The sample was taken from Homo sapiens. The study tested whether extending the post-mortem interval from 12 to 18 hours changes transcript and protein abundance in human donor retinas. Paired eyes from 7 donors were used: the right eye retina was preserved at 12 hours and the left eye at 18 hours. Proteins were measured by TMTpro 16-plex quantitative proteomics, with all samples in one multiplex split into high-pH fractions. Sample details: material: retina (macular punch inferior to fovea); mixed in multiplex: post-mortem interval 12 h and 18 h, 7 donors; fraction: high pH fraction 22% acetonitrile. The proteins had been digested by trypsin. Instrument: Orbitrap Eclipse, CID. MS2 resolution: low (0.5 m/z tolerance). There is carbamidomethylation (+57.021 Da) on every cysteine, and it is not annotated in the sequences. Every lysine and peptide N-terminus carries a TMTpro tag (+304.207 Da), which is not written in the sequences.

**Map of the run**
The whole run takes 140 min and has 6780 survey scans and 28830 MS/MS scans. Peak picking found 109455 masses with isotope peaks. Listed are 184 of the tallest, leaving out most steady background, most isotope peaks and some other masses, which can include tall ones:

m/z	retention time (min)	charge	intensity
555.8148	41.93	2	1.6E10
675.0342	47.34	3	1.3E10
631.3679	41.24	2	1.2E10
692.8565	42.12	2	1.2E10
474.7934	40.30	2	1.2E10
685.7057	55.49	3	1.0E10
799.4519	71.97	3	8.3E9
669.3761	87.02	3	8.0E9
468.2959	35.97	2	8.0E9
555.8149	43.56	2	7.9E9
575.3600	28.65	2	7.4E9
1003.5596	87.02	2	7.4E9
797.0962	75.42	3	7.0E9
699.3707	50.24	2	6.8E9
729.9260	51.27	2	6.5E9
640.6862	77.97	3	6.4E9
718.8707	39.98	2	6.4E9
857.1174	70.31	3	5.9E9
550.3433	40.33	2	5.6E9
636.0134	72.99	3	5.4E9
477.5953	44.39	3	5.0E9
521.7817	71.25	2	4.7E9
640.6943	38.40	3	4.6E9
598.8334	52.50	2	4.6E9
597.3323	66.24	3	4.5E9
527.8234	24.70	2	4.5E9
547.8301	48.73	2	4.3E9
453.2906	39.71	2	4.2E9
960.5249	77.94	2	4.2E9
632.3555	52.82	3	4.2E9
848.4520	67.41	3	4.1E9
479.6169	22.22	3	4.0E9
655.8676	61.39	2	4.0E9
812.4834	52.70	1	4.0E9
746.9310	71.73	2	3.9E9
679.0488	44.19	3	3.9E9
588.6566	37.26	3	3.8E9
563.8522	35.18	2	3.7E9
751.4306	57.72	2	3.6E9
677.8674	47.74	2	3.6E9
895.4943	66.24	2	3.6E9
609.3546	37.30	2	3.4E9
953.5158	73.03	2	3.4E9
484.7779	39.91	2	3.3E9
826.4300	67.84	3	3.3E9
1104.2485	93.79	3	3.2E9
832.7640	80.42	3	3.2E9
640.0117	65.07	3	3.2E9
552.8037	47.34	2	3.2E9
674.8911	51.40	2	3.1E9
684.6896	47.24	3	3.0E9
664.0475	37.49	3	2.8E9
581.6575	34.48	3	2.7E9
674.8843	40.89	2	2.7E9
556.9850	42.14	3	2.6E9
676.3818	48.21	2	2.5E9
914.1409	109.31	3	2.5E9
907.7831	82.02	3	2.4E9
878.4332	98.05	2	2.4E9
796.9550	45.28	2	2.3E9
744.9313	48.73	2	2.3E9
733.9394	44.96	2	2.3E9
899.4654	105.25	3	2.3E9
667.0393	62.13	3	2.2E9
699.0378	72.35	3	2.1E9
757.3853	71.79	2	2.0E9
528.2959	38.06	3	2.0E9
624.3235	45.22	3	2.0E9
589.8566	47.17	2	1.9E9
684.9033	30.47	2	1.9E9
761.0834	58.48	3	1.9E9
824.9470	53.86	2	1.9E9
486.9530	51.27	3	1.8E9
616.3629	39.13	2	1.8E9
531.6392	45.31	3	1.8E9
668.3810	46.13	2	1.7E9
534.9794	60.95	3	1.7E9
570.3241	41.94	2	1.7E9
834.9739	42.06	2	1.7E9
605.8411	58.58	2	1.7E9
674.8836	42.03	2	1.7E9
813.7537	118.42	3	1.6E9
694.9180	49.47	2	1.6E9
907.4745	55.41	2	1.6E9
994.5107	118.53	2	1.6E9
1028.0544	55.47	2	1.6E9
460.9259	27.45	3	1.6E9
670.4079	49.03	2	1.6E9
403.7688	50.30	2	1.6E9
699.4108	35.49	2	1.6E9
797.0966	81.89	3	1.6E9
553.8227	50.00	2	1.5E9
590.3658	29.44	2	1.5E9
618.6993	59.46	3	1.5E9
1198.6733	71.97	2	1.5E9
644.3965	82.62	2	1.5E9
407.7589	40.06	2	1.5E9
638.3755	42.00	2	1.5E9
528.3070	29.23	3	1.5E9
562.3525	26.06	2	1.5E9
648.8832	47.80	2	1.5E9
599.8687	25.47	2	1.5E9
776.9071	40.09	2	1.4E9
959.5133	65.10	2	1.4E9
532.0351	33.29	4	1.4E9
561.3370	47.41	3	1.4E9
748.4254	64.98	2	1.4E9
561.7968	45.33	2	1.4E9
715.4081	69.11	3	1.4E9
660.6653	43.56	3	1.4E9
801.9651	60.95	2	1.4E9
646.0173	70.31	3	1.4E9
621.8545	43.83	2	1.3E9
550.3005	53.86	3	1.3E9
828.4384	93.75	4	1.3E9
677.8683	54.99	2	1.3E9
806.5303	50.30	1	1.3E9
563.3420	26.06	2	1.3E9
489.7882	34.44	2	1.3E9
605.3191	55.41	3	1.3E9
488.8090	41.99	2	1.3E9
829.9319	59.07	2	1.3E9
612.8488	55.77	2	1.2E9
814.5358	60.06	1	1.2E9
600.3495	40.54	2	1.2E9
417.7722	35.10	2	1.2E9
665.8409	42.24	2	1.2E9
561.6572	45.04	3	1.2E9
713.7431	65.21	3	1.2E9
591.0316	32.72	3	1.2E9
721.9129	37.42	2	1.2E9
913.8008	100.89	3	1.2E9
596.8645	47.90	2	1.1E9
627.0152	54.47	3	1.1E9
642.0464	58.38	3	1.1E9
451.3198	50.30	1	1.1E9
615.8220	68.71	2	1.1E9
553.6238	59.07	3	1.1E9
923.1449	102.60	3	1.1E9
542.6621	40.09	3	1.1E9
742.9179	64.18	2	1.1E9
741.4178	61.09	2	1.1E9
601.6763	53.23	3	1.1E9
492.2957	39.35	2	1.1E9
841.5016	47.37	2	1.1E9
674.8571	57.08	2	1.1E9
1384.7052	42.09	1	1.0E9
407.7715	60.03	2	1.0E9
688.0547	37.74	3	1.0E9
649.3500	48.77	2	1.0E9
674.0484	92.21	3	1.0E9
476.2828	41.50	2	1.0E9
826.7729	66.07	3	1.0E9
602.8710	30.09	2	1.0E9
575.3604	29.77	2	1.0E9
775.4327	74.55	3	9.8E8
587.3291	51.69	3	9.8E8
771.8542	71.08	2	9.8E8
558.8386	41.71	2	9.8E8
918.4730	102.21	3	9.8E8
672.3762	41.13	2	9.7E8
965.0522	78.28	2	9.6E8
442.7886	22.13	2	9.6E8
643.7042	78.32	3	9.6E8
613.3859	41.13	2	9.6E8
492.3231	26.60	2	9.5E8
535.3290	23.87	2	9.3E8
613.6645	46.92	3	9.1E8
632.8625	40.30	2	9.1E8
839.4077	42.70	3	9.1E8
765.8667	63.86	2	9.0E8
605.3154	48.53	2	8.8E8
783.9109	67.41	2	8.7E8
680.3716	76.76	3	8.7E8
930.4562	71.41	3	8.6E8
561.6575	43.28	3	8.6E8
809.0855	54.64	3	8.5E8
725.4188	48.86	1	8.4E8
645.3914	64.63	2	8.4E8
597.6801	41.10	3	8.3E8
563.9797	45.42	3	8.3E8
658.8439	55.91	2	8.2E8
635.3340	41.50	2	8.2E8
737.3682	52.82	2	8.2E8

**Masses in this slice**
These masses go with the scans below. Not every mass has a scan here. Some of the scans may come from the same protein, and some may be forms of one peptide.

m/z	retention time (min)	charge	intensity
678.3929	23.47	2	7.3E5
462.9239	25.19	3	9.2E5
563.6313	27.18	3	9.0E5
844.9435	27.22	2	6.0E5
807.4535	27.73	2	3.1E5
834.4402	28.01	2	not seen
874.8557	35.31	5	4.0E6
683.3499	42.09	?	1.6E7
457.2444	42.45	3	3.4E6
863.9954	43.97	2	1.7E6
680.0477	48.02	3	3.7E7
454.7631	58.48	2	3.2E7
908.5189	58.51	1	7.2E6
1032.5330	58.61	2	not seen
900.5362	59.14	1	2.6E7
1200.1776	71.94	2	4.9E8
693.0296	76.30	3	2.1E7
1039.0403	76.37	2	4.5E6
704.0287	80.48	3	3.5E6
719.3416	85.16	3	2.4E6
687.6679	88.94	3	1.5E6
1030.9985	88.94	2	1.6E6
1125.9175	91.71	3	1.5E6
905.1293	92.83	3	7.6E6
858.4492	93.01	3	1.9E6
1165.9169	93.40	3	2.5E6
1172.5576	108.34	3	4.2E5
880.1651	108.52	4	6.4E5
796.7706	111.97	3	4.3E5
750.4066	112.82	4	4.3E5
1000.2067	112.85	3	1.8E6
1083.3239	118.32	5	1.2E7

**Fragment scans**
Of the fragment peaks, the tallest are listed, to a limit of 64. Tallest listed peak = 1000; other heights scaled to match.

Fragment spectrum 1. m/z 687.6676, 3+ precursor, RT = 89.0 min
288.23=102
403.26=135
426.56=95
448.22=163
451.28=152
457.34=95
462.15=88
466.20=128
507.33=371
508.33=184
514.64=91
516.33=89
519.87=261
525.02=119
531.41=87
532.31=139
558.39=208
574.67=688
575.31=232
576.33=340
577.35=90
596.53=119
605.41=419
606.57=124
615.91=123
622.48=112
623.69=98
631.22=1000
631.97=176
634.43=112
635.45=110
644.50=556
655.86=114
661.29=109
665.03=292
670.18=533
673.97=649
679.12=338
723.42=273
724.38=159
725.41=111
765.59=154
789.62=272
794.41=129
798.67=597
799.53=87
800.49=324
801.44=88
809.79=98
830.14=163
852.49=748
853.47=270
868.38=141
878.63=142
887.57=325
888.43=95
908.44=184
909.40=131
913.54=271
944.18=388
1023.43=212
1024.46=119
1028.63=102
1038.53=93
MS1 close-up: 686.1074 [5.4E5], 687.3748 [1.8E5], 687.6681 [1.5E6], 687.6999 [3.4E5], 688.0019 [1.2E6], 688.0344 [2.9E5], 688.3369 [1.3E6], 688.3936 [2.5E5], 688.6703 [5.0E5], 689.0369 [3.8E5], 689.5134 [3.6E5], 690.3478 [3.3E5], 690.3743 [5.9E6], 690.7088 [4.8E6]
Assignments: y(2) +IR 288.23; y(3) +D 403.26; y(4) +E 532.31; y(6) +DF 794.41; y(7) +N 908.44; y(8) +D 1023.43; y(9)++ +W 605.41; y(10)++ +E 670.18; b(3) +TGL 576.33; b(4) +F 723.42; b(5) +E 852.49; b(6) +W 1038.53; b(8)++ +DN 634.43; b(10)++ +DF 765.59; b(11)++ +E 830.14; b(12)++ +D 887.57; b(13)++ +I 944.18; b(3)-H2O 558.39; b(4) isotope 724.38; b(5) isotope 853.47; y(7) isotope 909.40; y(8) isotope 1024.46
Shortlist:
1. TGLFEWDNDFEDIR [99%]
Source protein: Wings apart-like protein homolog (WAPL, Q7Z5K2)

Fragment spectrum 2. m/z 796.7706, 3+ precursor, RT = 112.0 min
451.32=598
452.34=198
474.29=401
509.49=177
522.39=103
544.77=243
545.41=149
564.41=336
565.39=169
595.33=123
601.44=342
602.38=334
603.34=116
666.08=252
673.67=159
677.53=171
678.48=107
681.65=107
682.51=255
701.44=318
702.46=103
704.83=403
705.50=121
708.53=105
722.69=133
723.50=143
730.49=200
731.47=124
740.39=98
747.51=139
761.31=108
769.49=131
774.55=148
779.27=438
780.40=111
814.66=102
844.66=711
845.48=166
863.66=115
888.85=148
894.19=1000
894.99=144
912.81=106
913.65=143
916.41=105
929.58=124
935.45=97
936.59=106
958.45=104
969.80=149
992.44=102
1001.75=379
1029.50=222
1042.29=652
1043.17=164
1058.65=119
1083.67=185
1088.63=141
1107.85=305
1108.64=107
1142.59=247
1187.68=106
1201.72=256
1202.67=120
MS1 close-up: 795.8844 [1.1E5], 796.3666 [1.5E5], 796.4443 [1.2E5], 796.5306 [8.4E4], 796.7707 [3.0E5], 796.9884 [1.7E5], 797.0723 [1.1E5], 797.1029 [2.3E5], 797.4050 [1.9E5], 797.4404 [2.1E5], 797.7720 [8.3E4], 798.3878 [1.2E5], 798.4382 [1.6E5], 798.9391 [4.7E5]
Assignments: y(4) 474.29; y(6) +VQ 701.44; y(7) +I 814.66; y(8) +D 929.58; y(9) +E 1058.65; y(10) +E 1187.68; b(4) 774.55; b(7) +NEA 1088.63; b(8) +I 1201.72; b(9)++ +E 666.08; b(10)++ +E 730.49; b(12)++ +DI 844.66; b(13)++ +V 894.19; b(15)++ +QS 1001.75; b(17)++ +VL 1107.85; b(16)-H2O++ 1042.29; y(6) isotope 702.46; b(8) isotope 1202.67
Shortlist:
1. LENLNEAIEEDIVQSVLR [90%]
Source protein: Wings apart-like protein homolog (WAPL, Q7Z5K2)

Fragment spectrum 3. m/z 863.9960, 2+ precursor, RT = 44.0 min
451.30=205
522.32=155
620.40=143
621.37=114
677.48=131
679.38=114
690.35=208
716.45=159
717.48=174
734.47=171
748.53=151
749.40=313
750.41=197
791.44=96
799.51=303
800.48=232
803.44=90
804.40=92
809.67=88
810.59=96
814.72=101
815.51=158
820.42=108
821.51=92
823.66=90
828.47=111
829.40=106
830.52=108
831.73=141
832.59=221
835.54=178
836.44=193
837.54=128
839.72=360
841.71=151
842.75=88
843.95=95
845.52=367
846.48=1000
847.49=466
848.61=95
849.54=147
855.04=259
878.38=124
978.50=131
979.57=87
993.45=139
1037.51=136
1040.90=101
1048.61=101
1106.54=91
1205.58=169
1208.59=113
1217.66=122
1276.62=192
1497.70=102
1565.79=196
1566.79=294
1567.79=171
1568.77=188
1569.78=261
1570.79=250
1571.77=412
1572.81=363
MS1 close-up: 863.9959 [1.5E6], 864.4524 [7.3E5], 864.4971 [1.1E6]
Assignments: y(1) +K 451.30; y(3) +NN 679.38; y(5) +GI 849.54; y(6) +E 978.50; y(8) +TE 1208.59; b(3) +TLT 620.40; b(4) +E 749.40; b(5) +E 878.38; b(7) +GI 1048.61; b(9) +NN 1276.62; precursor-H2O++ 855.04; b(4) isotope 750.41; y(6) isotope 979.57
Shortlist:
1. TLTEEGINNK [90%]
Source protein: Cingulin-like protein 1 (CGNL1, Q0VF96)

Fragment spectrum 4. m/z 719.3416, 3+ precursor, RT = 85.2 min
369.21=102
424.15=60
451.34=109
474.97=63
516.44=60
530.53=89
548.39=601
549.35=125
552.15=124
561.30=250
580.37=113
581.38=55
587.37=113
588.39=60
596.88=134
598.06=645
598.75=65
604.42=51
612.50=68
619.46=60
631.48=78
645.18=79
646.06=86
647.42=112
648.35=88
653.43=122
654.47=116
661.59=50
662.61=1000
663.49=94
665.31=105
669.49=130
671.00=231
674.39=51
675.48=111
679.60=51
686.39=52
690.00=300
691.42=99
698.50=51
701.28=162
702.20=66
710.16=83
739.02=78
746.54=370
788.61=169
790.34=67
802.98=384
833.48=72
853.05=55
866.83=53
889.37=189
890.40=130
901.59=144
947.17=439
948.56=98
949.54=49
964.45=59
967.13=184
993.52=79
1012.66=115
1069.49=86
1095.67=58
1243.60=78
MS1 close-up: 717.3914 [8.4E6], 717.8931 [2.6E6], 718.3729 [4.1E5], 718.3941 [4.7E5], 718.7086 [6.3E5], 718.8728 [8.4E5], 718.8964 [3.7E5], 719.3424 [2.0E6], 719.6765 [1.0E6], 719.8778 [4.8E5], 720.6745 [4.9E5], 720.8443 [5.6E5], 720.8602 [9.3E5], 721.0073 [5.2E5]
Assignments: y(3) +CMN 424.15; y(4) +Q 552.15; y(5) +L 665.31; y(8) +DAL 964.45; b(3) +GIE 604.42; b(4) +A 675.48; b(8)++ 561.30; b(9)++ +A 596.88; b(11)++ +DA 690.00; b(12)++ +L 746.54; b(13)++ +L 802.98; b(15)++ +QC 947.17; b(16)++ +M 1012.66; a(4) or y(5)-H2O 647.42
Shortlist:
1. GIEACTNAADALLQCMN [90%]
Source protein: Exocyst complex component 1 (EXOC1, Q9NV70)

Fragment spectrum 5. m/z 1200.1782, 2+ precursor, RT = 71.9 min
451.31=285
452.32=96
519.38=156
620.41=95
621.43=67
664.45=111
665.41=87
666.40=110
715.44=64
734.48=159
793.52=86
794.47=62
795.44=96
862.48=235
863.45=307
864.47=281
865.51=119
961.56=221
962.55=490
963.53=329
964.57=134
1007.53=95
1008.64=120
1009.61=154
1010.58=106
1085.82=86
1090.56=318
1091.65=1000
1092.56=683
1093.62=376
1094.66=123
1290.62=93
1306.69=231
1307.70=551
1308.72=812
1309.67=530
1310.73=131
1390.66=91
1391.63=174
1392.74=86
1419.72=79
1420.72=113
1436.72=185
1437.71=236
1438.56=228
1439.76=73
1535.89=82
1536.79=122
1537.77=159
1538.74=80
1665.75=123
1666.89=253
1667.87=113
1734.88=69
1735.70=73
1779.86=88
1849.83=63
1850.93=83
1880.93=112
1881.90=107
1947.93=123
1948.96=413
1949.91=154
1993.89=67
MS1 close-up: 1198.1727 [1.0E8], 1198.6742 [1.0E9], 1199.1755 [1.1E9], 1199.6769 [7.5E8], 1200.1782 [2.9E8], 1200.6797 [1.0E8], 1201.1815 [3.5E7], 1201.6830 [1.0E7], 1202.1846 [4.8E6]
Assignments: y(1) +K 451.31; y(4) +PAN[+0.9840] 734.48; y(5) +E 863.45; y(6) +V 962.55; y(7) +Q 1090.56; y(9) +LS 1290.62; y(16) 1993.89; b(11) 1437.71; b(12) +V 1536.79; b(13) +E 1665.75; b(16) +PAN[+0.9840] 1948.96; y(3)-NH3 620.41; b(7)-NH3 961.56; b(8)-H2O 1091.65; b(11)-H2O 1419.72; b(11)-NH3 1420.72; a(14) 1734.88; y(1) isotope 452.32; y(6) isotope 963.53; b(8)-H2O isotope 1092.56; b(11) isotope 1438.56; b(16) isotope 1949.91
Shortlist:
1. TAAFVLAMLSQVEPAN[+0.9840]K [85%]
2. TAAFVLALMSQVEPAN[+0.9840]K [10%]
Two adjacent residues could be the other way round.
Source protein: ATP-dependent RNA helicase DDX19B (DDX19B, Q9UMR2)

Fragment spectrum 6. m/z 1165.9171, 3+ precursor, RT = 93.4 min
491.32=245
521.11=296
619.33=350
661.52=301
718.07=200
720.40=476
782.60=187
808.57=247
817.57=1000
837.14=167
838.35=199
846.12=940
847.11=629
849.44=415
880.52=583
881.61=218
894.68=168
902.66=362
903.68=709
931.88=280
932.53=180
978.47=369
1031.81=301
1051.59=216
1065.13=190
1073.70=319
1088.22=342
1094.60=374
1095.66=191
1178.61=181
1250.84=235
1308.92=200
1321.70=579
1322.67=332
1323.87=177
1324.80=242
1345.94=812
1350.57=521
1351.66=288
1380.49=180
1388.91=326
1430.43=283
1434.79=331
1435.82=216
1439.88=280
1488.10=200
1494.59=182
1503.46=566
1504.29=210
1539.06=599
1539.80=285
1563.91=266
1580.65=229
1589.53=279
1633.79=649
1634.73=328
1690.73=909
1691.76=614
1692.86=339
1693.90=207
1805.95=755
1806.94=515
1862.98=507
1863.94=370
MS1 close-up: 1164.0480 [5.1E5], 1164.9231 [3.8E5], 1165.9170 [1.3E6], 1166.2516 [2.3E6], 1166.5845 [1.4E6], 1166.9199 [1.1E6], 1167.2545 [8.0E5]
Assignments: nothing assigned
Shortlist: unassigned

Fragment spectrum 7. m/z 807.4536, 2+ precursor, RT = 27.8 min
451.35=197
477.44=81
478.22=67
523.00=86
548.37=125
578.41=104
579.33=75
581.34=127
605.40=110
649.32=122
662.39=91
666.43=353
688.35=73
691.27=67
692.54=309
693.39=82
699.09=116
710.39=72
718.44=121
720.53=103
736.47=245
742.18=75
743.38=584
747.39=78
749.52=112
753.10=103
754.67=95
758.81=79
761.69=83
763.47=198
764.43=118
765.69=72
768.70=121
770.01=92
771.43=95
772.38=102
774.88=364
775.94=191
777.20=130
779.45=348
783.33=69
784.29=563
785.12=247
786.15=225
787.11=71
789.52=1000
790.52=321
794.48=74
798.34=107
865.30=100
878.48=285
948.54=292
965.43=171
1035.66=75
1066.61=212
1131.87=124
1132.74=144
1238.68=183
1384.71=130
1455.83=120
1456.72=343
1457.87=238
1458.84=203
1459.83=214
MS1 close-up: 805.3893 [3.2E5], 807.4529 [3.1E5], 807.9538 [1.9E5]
Assignments: y(1) +K 451.35; y(4) +SGA 666.43; y(6) +PD 878.48; y(7) +S 965.43; y(8) +T 1066.61; y(10) +TA 1238.68; b(2) +AT 477.44; b(3) +A 548.37; b(4) +T 649.32; b(5) +S 736.47; b(7) +PD 948.54; b(8) +S 1035.66; y(5)-H2O 763.47; b(5)-H2O 718.44; precursor-H2O++ 798.34
Shortlist:
1. ATATSPDSGAK [99%]
Source protein: Cingulin-like protein 1 (CGNL1, Q0VF96)

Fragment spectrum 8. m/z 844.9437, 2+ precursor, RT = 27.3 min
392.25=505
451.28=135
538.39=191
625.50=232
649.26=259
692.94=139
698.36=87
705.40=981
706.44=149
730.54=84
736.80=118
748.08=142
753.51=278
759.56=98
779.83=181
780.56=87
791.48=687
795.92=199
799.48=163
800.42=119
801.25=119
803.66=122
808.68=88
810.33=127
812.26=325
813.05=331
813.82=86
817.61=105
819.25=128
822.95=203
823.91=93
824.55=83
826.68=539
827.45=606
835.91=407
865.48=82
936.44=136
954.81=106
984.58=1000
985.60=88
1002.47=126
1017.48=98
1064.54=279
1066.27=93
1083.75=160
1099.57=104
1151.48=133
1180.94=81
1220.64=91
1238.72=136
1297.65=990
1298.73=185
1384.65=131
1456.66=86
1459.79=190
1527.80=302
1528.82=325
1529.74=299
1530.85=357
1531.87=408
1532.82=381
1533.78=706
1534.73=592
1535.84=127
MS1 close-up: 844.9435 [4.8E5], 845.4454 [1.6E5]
Assignments: y(1) +K 451.28; y(2) +S 538.39; y(3) +S 625.50; y(4) +Q 753.51; y(5) +A 824.55; y(6) +C 984.58; y(7) +D 1099.57; y(9) +PT 1297.65; y(9)++ 649.26; b(1) +S 392.25; b(4) +PTD 705.40; b(5) +C 865.48; b(6) +A 936.44; b(7) +Q 1064.54; b(8) +S 1151.48; b(9) +S 1238.72; b(9)-H2O 1220.64; precursor-H2O++ 835.91; b(4) isotope 706.44; y(6) isotope 985.60; y(9) isotope 1298.73
Shortlist:
1. SPTDCAQSSK [99%]
Source protein: Phosphatidylinositol 4-phosphate 3-kinase C2 domain-containing subunit alpha (PIK3C2A, O00443)

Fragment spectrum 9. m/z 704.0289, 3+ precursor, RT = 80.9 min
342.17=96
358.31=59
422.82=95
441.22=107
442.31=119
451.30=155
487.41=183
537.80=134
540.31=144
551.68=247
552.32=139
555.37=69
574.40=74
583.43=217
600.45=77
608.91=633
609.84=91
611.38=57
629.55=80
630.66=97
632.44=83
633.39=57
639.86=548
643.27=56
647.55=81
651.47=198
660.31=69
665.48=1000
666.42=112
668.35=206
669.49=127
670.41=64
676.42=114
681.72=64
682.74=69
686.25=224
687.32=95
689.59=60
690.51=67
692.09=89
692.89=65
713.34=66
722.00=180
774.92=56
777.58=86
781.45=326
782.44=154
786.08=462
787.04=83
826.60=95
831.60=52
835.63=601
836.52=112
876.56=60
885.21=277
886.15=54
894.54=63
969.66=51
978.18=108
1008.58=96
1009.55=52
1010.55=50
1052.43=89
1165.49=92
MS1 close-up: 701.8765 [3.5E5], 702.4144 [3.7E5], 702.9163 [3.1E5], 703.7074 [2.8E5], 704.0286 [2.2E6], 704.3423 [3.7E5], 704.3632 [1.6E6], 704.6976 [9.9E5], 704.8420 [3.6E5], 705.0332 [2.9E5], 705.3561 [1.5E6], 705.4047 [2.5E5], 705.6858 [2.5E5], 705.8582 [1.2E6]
Assignments: y(2) +WH 342.17; y(3) +V 441.22; y(4) +V 540.31; y(5) +Q 668.35; y(6) +L 781.45; y(7) +L 894.54; y(8) +N 1008.58; b(1) +H 442.31; b(2) +L 555.37; b(3)++ +C 358.31; b(4)++ +E 422.82; b(5)++ +E 487.41; b(6)++ +E 551.68; b(7)++ +N 608.91; b(8)++ +L 665.48; b(9)++ +L 722.00; b(10)++ +Q 786.08; b(11)++ +V 835.63; b(12)++ +V 885.21; b(13)++ +W 978.18; y(6) isotope 782.44; y(8) isotope 1009.55
Shortlist:
1. HLCEEENLLQVVWH [99%]
Source protein: Exocyst complex component 1 (EXOC1, Q9NV70)

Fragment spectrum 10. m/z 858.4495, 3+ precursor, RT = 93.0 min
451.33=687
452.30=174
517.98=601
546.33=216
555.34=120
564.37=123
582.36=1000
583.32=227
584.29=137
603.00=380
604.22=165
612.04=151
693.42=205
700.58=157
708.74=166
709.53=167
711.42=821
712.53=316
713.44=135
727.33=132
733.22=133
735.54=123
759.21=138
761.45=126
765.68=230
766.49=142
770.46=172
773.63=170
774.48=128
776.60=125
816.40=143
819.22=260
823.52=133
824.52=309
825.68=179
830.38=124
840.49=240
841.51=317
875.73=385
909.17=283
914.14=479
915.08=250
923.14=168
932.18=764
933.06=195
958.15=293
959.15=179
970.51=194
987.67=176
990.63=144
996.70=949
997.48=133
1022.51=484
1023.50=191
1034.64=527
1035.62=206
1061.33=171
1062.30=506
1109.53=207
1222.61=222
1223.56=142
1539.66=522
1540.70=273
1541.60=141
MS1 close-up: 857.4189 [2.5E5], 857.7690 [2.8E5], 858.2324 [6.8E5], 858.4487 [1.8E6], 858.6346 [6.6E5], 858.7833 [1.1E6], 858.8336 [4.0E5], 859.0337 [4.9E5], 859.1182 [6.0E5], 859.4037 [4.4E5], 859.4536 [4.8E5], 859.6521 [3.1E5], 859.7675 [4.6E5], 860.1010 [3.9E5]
Assignments: y(1) +K 451.33; y(2) +M 582.36; y(3) +E 711.42; y(4) +L 824.52; y(6) +PL 1034.64; y(6)++ 517.98; y(10)++ 733.22; y(11)++ +S 776.60; b(6) 1022.51; b(7) +S 1109.53; b(8) +L 1222.61; b(8)++ 612.04; b(11) +DSD 1539.66; b(11)++ 770.46; b(12)++ +P 819.22; b(13)++ +L 875.73; b(14)++ +L 932.18; b(15)++ +E 996.70; b(16)++ +M 1062.30; y(2)-H2O 564.37; y(3)-H2O 693.42; b(8)-H2O++ 603.00; b(11)-H2O++ 761.45; b(14)-H2O++ 923.14; b(15)-H2O++ 987.67; y(1) isotope 452.30; y(2) isotope 583.32; y(3) isotope 712.53; y(4) isotope 825.68; b(6) isotope 1023.50; y(6) isotope 1035.62; b(8) isotope 1223.56; b(11) isotope 1540.70
Shortlist:
1. SEDCILSLDSDPLLEMK [99%]
Source protein: Wings apart-like protein homolog (WAPL, Q7Z5K2)

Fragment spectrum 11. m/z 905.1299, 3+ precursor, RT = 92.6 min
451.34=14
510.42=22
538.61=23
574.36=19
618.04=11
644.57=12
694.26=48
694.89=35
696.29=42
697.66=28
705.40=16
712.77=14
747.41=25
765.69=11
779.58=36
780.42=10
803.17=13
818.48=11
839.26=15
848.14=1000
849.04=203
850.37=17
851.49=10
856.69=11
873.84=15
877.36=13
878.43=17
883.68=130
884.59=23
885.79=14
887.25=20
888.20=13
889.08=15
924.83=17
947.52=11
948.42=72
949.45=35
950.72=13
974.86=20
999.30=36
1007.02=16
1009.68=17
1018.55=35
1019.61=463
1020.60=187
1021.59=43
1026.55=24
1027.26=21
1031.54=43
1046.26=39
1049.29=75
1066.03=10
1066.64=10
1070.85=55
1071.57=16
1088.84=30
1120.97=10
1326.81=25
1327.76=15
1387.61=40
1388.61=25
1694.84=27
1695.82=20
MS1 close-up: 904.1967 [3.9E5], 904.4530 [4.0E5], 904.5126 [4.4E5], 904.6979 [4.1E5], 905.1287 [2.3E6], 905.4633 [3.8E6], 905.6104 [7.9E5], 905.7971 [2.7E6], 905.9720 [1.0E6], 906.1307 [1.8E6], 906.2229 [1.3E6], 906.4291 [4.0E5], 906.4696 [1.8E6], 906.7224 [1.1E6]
Assignments: y(8) 948.42; y(12) 1387.61; y(12)++ 694.26; y(15) +PPL 1694.84; y(15)++ 848.14; b(3) +DFE 696.29; b(6) +PLL 1019.61; b(9) +PPL 1326.81; b(13)++ 883.68; y(8) isotope 949.45; b(6) isotope 1020.60; b(9) isotope 1327.76; y(12) isotope 1388.61; y(15) isotope 1695.82
Shortlist:
1. DFEPLLPPLPDNIPESEEAMR [90%]
Source protein: MAGUK p55 subfamily member 4 (MPP4, Q96JB8)

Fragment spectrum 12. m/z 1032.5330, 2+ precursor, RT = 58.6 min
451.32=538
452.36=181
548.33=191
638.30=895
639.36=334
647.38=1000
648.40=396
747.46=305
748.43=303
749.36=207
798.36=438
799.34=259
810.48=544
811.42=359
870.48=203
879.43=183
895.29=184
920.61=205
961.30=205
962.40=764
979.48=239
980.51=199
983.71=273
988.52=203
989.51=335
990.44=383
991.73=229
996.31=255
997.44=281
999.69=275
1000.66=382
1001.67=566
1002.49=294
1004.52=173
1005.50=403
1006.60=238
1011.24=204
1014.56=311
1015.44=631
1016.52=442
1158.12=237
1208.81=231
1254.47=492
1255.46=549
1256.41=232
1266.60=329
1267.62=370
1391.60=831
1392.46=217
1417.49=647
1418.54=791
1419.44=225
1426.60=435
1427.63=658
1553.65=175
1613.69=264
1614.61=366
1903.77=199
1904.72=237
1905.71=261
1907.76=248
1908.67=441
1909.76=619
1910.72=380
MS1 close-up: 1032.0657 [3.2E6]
Assignments: y(1) +K 451.32; y(3) +PV 647.38; y(4) +Y 810.48; y(8) 1266.60; y(9) +C 1426.60; b(3) +AFD 638.30; b(4) +C 798.36; b(5) +P 895.29; b(8) +ETE 1254.47; b(9) +Y 1417.49; b(11) +PV 1613.69; y(1) isotope 452.36; b(3) isotope 639.36; y(3) isotope 648.40; b(4) isotope 799.34; y(4) isotope 811.42
Shortlist:
1. AFDCPETEYPVK [99%]
Source protein: Nardilysin (NRDC, O43847)

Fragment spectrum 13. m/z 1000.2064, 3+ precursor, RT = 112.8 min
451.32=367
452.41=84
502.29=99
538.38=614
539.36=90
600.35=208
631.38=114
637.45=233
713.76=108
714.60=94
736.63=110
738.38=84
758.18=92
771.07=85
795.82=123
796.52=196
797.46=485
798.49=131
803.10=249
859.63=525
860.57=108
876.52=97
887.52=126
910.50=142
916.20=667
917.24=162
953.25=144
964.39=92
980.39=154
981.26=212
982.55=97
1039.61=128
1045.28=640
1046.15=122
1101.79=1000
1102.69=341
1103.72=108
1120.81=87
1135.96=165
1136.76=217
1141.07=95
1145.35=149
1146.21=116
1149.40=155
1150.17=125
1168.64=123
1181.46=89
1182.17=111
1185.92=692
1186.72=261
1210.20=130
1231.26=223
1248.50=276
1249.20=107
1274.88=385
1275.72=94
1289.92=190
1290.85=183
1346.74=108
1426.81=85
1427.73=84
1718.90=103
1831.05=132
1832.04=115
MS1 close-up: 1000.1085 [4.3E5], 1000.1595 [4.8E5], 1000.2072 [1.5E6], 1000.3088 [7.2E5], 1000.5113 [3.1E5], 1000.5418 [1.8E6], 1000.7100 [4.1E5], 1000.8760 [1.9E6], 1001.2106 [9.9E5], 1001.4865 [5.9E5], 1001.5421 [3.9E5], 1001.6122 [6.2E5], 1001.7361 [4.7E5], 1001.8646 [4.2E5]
Assignments: y(1) +K 451.32; y(2) +S 538.38; y(3) +V 637.45; y(4) +C 797.46; y(5) +L 910.50; y(6) +E 1039.61; y(7) +E 1168.64; b(5) 876.52; b(9) 1346.74; b(10)++ +E 738.38; b(11)++ +E 803.10; b(12)++ +L 859.63; b(13) +L 1831.05; b(13)++ 916.20; b(14)++ +E 980.39; b(15)++ +E 1045.28; b(16)++ +L 1101.79; b(19)++ +CVS 1274.88; y(1) isotope 452.41; y(2) isotope 539.36; y(4) isotope 798.49; b(13) isotope 1832.04
Shortlist:
1. ESILEILDEEELLEELCVSK [99%]
Source protein: Magnesium transporter MRS2 homolog, mitochondrial (MRS2, Q9HD23)

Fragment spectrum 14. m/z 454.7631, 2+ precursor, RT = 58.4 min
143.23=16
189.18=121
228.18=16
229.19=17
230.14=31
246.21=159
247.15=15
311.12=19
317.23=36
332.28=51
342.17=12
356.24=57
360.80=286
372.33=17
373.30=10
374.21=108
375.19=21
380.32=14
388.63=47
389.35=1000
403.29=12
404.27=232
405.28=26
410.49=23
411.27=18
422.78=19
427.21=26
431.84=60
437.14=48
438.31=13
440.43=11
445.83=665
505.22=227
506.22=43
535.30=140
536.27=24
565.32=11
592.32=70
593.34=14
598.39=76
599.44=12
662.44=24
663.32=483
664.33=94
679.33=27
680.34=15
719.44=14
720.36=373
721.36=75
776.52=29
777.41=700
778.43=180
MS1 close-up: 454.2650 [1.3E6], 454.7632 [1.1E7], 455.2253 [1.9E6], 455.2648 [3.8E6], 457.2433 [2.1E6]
Assignments: y(2) +GL 189.18; y(3) +G 246.21; y(4) +A 317.23; y(5) +G 374.21; y(6) +M 505.22; b(1) +V 404.27; b(2) +M 535.30; b(3) +G 592.32; b(4) +A 663.32; b(5) +G 720.36; b(6) +G 777.41; y(5)-H2O 356.24; precursor-H2O++ 445.83; y(5) isotope 375.19; b(1) isotope 405.28; y(6) isotope 506.22; b(2) isotope 536.27; b(3) isotope 593.34; b(4) isotope 664.33; b(5) isotope 721.36; b(6) isotope 778.43
Shortlist:
1. VMGAGGL [99%]
Source protein: Isoform GARP2 of Cyclic nucleotide-gated channel beta-1 (CNGB1, Q14028-3)

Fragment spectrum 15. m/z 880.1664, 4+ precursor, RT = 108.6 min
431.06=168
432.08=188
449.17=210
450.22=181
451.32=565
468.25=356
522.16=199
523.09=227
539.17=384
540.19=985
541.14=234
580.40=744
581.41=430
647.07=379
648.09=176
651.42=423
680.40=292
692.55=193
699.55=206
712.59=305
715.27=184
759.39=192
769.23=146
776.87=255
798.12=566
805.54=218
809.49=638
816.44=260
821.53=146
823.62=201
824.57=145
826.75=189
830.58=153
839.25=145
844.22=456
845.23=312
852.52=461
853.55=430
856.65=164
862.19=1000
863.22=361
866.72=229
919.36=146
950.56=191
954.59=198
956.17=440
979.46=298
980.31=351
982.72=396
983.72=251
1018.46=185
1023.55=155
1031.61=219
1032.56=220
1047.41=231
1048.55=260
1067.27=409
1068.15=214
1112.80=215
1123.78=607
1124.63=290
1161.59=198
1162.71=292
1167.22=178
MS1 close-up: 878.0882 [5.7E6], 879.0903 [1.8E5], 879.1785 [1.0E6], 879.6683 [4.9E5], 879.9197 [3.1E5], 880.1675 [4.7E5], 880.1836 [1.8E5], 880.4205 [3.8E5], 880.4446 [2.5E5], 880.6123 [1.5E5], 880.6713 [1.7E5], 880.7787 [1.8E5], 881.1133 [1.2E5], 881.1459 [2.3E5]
Assignments: y(1) +K 451.32; y(2) +E 580.40; y(3) +A 651.42; y(14)++ 954.59; y(16)++ +EG 1047.41; b(5) 919.36; b(6) +E 1048.55; b(7) +I 1161.59; b(15)++ 1067.27; b(16)++ +I 1123.78; b(17)++ +S 1167.22
Shortlist:
1. EEQDIEIMMEGCEYAISN[+0.9840]AEAFAEK selected as M+1 [80%]
2. EEQDIEIMMEGCEYAISNAEAFAEK selected as M+2 [10%]
The extra dalton could be deamidation or an isotope peak.
Source protein: Exocyst complex component 1 (EXOC1, Q9NV70)

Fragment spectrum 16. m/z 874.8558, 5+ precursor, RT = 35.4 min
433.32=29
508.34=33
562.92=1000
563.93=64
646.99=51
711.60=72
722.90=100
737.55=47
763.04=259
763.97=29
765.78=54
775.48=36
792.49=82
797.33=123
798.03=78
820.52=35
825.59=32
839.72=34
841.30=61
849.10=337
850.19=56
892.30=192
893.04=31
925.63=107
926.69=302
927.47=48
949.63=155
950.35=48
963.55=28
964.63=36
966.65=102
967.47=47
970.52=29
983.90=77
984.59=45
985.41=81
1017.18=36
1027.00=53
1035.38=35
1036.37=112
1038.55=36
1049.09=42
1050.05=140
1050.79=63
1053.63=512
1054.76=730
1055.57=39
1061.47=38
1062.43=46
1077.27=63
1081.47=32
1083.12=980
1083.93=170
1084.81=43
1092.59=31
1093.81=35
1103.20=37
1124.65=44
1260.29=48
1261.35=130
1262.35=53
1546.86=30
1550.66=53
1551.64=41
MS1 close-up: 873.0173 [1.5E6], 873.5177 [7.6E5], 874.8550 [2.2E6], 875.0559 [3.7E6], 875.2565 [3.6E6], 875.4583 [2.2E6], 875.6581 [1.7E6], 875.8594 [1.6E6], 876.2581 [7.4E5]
Assignments: y(2) +GK 508.34; y(4) +TQ 737.55; y(7) +PEE 1092.59; y(8)++ +K 763.04; y(9)++ +D 820.52; y(10)++ +G 849.10; y(17)++ 1261.35; y(20)+++ +GAQ 926.69; y(25)+++ 1083.12; b(5) 1124.65; b(5)++ 562.92; b(7)++ +PA 646.99; b(10)++ +EGD 797.33; b(13)++ +GAQ 925.63; b(15)++ +PE 1038.55; b(16)++ +E 1103.20; b(20)+++ 892.30; b(22)+++ +GD 949.63
Shortlist:
1. QGSKDPAEGDGAQPEETPRDGDKPEETQGK [99%]
Source protein: Neutral alpha-glucosidase AB (GANAB, Q14697)

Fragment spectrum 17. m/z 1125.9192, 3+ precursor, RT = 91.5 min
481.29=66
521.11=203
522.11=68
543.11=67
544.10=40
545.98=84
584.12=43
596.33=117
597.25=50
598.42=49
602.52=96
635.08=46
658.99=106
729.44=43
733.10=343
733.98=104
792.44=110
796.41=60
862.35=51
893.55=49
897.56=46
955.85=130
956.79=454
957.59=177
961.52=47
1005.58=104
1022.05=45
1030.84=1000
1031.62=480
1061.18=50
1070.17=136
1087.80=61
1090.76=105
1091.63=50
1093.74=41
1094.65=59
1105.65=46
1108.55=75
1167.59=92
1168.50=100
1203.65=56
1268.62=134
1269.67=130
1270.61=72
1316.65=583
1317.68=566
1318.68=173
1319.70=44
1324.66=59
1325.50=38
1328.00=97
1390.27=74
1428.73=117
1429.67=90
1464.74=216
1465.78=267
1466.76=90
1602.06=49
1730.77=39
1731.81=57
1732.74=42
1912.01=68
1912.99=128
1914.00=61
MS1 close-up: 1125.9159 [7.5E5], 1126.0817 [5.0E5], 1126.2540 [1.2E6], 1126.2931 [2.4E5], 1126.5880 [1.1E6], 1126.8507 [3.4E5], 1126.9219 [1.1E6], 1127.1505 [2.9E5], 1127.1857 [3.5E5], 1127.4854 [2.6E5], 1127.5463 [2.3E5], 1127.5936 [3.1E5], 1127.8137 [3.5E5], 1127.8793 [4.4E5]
Assignments: y(5) 729.44; y(9) 1167.59; y(10) +T 1268.62; y(10)++ 635.08; y(12) +PV 1464.74; y(12)++ 733.10; y(18)++ 1030.84; b(6) 862.35; b(7) +V 961.52; b(8)++ +E 545.98; b(9) +L 1203.65; b(10) +I 1316.65; b(10)++ 658.99; b(16) 1912.01; b(16)++ 956.79; b(9)++ or b(3)-H2O 602.52; y(10) isotope 1269.67; b(10) isotope 1317.68
Shortlist:
1. EEGGGQVELIPN[+0.9840]GVNIPVTPQNVYEYVR [70%]
2. EEGGGQVELIPNGVN[+0.9840]IPVTPQNVYEYVR [15%]
3. another sequence or form [15%]
Localization is not certain.
Source protein: E3 ubiquitin-protein ligase UBR5 (UBR5, O95071)

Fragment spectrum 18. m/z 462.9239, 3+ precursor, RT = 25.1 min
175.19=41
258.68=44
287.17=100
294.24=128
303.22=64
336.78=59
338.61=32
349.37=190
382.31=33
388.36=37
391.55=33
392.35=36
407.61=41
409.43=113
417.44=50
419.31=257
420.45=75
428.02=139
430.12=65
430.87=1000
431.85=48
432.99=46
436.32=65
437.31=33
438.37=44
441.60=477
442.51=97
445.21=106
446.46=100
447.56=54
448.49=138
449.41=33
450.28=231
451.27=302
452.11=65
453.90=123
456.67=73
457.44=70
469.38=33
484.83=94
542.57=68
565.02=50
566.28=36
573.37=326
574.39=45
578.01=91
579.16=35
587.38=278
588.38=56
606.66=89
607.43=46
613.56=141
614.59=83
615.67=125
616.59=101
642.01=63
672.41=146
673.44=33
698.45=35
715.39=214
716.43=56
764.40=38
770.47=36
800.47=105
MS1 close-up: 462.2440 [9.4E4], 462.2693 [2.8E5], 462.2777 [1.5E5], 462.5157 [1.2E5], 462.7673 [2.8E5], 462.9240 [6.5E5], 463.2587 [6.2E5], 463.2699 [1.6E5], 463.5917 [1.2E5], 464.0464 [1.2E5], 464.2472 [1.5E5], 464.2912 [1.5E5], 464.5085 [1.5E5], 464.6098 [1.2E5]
Assignments: y(1) +R 175.19; y(2) +Q 303.22; y(3) +F 450.28; y(4) +H 587.38; y(4)++ 294.24; y(5) +Q 715.39; y(7)++ +GV 436.32; y(8)++ +P 484.83; b(1) +N 419.31; b(3) +PG 573.37; b(4) +V 672.41; b(4)++ 336.78; b(5) +Q 800.47; b(6)++ +H 469.38; b(1) isotope 420.45; b(3) isotope 574.39; y(4) isotope 588.38; b(4) isotope 673.44; y(5) isotope 716.43
Shortlist:
1. NPGVQHFQR [99%]
Source protein: LHFPL tetraspan subfamily member 2 protein (LHFPL2, Q6ZUX7)

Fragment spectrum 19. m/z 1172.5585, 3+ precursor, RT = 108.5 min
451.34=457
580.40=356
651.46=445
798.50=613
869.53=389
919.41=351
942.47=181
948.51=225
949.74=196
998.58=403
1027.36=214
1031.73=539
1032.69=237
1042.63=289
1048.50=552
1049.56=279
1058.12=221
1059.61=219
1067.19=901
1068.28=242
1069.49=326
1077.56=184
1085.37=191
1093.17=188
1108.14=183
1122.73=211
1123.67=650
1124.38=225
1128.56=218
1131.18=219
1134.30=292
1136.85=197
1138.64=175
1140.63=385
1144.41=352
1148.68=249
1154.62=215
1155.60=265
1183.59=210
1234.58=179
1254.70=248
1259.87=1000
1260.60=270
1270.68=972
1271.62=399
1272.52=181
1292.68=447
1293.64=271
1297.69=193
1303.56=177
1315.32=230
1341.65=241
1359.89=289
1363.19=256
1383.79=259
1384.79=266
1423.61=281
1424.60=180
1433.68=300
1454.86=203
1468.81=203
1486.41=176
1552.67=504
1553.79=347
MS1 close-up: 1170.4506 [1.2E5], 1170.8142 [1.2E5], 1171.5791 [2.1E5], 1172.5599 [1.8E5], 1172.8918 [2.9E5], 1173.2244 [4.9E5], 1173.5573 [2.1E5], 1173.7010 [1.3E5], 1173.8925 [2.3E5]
Assignments: y(1) +K 451.34; y(2) +E 580.40; y(3) +A 651.46; y(4) +F 798.50; y(5) +A 869.53; y(6) +E 998.58; y(7) +A 1069.49; y(8) +N 1183.59; y(9) +S 1270.68; y(10) +I 1383.79; y(11) +A 1454.86; y(19)++ 1234.58; b(5) 919.41; b(6) +E 1048.50; b(8) +IM 1292.68; b(9) +M 1423.61; b(10) +E 1552.67; b(14)++ 1031.73; b(15)++ +A 1067.19; b(16)++ +I 1123.67; b(19)++ +SNA 1259.87; b(21)++ +EA 1359.89; b(15)-H2O++ 1058.12; b(20)-H2O++ 1315.32; b(6) isotope 1049.56; y(9) isotope 1271.62; b(8) isotope 1293.64; y(10) isotope 1384.79; b(9) isotope 1424.60; b(10) isotope 1553.79
Shortlist:
1. EEQDIEIMMEGCEYAISNAEAFAEK [99%]
Source protein: Exocyst complex component 1 (EXOC1, Q9NV70)

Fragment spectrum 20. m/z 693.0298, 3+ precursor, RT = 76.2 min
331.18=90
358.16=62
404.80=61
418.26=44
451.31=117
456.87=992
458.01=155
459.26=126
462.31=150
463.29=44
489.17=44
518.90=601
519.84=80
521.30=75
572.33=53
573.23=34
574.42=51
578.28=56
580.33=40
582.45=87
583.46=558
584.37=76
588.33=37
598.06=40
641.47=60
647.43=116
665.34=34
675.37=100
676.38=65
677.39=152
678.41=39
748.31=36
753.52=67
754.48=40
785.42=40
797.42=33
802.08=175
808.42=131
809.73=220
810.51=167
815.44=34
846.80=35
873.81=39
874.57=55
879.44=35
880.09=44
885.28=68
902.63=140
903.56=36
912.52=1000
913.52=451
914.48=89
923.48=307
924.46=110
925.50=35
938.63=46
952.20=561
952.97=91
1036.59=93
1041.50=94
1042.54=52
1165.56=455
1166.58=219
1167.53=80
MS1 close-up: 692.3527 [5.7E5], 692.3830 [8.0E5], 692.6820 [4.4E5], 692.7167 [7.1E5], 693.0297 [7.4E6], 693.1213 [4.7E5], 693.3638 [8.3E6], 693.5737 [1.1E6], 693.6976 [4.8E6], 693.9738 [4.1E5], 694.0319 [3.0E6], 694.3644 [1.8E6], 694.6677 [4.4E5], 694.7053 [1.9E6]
Assignments: y(3) +GVR 331.18; y(4) +Q 459.26; y(5) +I 572.33; y(7) +QD 815.44; y(8) +P 912.52; y(8)++ 456.87; y(9) +E 1041.50; y(9)++ 521.30; b(1) +I 418.26; b(2) +C 578.28; b(3) +V 677.39; b(4) +M 808.42; b(5) +D 923.48; b(5)++ 462.31; b(6) +L 1036.59; b(6)++ 518.90; b(7) +E 1165.56; b(7)++ 583.46; b(10)++ +PQD 753.52; b(11)++ +I 809.73; b(13)++ +QG 902.63; b(14)++ +V 952.20; y(7)-H2O 797.42; b(3) isotope 678.41; y(8) isotope 913.52; b(5) isotope 924.46; y(9) isotope 1042.54; b(7) isotope 1166.58
Shortlist:
1. ICVMDLEPQDIQGVR [99%]
Source protein: MAGUK p55 subfamily member 4 (MPP4, Q96JB8)

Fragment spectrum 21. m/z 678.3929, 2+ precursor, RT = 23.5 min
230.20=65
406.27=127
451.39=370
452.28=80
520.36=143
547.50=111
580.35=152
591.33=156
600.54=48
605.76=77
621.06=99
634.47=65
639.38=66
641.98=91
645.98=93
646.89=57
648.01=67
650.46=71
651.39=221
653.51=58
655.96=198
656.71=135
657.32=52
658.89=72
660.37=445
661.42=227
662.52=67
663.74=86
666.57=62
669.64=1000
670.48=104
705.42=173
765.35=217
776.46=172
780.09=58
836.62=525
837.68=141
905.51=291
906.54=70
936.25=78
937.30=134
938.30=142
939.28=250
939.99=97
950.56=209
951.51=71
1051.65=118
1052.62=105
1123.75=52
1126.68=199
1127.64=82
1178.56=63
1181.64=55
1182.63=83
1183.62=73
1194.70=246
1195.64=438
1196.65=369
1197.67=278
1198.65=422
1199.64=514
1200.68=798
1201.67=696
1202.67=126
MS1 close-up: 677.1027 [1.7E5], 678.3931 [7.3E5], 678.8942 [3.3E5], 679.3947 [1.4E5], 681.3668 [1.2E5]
Assignments: y(1) +K 451.39; y(2) +E 580.35; y(3) +A 651.39; y(4) +N 765.35; y(5) +A 836.62; y(6) +N 950.56; b(1) +T 406.27; b(2) +N 520.36; b(3) +A 591.33; b(4) +N 705.42; b(5) +A 776.46; b(6) +E 905.51; y(3)-NH3 634.47; precursor-H2O++ 669.64; y(1) isotope 452.28; y(5) isotope 837.68; b(6) isotope 906.54; y(6) isotope 951.51
Shortlist:
1. TNANAEK [99%]
Source protein: ATP-dependent RNA helicase DDX19B (DDX19B, Q9UMR2)

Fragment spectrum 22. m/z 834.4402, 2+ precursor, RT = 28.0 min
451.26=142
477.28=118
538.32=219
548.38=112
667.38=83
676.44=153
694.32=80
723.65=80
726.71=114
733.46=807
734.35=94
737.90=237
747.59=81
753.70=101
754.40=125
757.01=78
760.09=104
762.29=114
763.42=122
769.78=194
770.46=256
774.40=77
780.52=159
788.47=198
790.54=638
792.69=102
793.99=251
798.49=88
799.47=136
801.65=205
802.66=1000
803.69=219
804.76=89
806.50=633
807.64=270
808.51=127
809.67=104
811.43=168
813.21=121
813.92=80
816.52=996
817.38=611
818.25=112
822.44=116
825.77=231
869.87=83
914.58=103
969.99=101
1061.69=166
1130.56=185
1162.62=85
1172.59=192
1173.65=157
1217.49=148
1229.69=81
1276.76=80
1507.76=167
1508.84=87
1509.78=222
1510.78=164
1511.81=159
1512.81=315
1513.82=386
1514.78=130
Assignments: y(1) +K 451.26; y(2) +S 538.32; y(3) +E 667.38; y(4) +S 754.40; y(7) +SGY 1061.69; y(8) +T 1162.62; y(9) +N 1276.76; b(4) 694.32; b(6) +GY 914.58; b(8) +SE 1130.56; b(9) +S 1217.49; b(4)-H2O 676.44; b(5)-H2O 733.46; precursor-H2O++ 825.77
Shortlist:
1. SNTSGYSESK [99%]
Source protein: E3 ubiquitin-protein ligase TRIP12 (TRIP12, Q14669)

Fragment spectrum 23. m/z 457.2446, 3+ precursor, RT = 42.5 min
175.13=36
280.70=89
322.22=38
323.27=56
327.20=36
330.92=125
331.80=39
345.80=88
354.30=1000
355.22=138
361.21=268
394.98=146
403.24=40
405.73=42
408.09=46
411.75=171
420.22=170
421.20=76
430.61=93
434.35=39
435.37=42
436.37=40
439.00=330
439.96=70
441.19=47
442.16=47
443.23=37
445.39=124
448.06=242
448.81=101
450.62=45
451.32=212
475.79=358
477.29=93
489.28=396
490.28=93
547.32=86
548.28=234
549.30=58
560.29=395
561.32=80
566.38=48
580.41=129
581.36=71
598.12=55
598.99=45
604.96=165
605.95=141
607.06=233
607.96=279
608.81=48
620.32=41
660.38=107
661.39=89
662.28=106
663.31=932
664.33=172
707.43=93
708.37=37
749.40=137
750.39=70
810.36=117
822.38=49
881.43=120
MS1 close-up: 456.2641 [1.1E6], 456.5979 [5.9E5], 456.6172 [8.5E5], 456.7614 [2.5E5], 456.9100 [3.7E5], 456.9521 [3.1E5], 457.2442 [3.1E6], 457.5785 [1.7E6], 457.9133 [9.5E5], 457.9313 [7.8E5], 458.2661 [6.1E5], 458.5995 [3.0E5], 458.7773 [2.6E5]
Assignments: y(1) +R 175.13; y(3) +SV 361.21; y(5) +WD 662.28; b(4)++ 448.06; b(4)-H2O++ 439.00; precursor-H2O+++ 451.32
Shortlist:
1. QQFWDSVR [60%]
2. another sequence or form [40%]
Source protein: Transmembrane protease serine 11F (TMPRSS11F, Q6ZWK6), if the peptide is right

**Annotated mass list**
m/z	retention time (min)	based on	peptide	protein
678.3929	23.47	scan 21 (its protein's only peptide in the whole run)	TNANAEK	DDX19B (rests on one peptide)
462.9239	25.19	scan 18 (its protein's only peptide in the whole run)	NPGVQHFQR	LHFPL2 (rests on one peptide)
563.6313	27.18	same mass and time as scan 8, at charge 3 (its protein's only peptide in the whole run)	SPTDCAQSSK	PIK3C2A (rests on one peptide)
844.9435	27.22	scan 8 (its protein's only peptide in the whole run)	SPTDCAQSSK	PIK3C2A (rests on one peptide)
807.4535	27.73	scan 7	ATATSPDSGAK	CGNL1
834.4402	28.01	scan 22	SNTSGYSESK	TRIP12
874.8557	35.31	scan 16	QGSKDPAEGDGAQPEETPRDGDKPEETQGK	GANAB
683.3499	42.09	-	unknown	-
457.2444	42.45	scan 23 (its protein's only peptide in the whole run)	QQFWDSVR (uncertain)	TMPRSS11F, if the peptide is right (rests on one peptide)
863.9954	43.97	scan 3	TLTEEGINNK	CGNL1
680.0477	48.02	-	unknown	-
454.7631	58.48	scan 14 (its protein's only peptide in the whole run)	VMGAGGL	CNGB1 (rests on one peptide)
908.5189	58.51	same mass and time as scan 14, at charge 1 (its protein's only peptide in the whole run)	VMGAGGL	CNGB1 (rests on one peptide)
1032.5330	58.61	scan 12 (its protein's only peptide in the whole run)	AFDCPETEYPVK	NRDC (rests on one peptide)
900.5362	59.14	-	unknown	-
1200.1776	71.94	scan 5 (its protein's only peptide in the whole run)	TAAFVLAMLSQVEPAN[+0.9840]K	DDX19B (rests on one peptide)
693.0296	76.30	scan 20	ICVMDLEPQDIQGVR	MPP4
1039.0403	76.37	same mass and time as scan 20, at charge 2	ICVMDLEPQDIQGVR	MPP4
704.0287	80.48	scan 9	HLCEEENLLQVVWH	EXOC1
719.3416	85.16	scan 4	GIEACTNAADALLQCMN	EXOC1
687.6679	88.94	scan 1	TGLFEWDNDFEDIR	WAPL
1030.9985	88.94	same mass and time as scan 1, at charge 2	TGLFEWDNDFEDIR	WAPL
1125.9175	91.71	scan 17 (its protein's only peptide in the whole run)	EEGGGQVELIPN[+0.9840]GVNIPVTPQNVYEYVR (site uncertain)	UBR5 (rests on one peptide)
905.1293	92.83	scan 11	DFEPLLPPLPDNIPESEEAMR	MPP4
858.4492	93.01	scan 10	SEDCILSLDSDPLLEMK	WAPL
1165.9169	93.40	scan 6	unknown	-
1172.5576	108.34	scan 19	EEQDIEIMMEGCEYAISNAEAFAEK	EXOC1
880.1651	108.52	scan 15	EEQDIEIMMEGCEYAISN[+0.9840]AEAFAEK selected as M+1 (uncertain)	EXOC1
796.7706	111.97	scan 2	LENLNEAIEEDIVQSVLR	WAPL
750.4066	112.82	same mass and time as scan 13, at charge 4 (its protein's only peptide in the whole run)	ESILEILDEEELLEELCVSK	MRS2 (rests on one peptide)
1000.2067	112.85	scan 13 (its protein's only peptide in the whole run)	ESILEILDEEELLEELCVSK	MRS2 (rests on one peptide)
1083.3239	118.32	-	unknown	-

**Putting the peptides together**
- Scans 1, 2 and 10: 3 peptides of Wings apart-like protein homolog (WAPL, Q7Z5K2). These scans cover residues 234-264 and 272-289 of its 1190 residues.
- Scans 3 and 7: 2 peptides of Cingulin-like protein 1 (CGNL1, Q0VF96). These scans cover residues 177-186 and 510-520 of its 1302 residues.
- Scans 4, 9, 15 and 19: 3 peptides of Exocyst complex component 1 (EXOC1, Q9NV70). These scans cover residues 167-191, 300-316 and 835-848 of its 894 residues.
- Scans 5 and 21: 2 peptides of ATP-dependent RNA helicase DDX19B (DDX19B, Q9UMR2). These scans cover residues 41-47 and 145-161 of its 479 residues.
- Scans 11 and 20: 2 peptides of MAGUK p55 subfamily member 4 (MPP4, Q96JB8). These scans cover residues 133-153 and 520-534 of its 637 residues.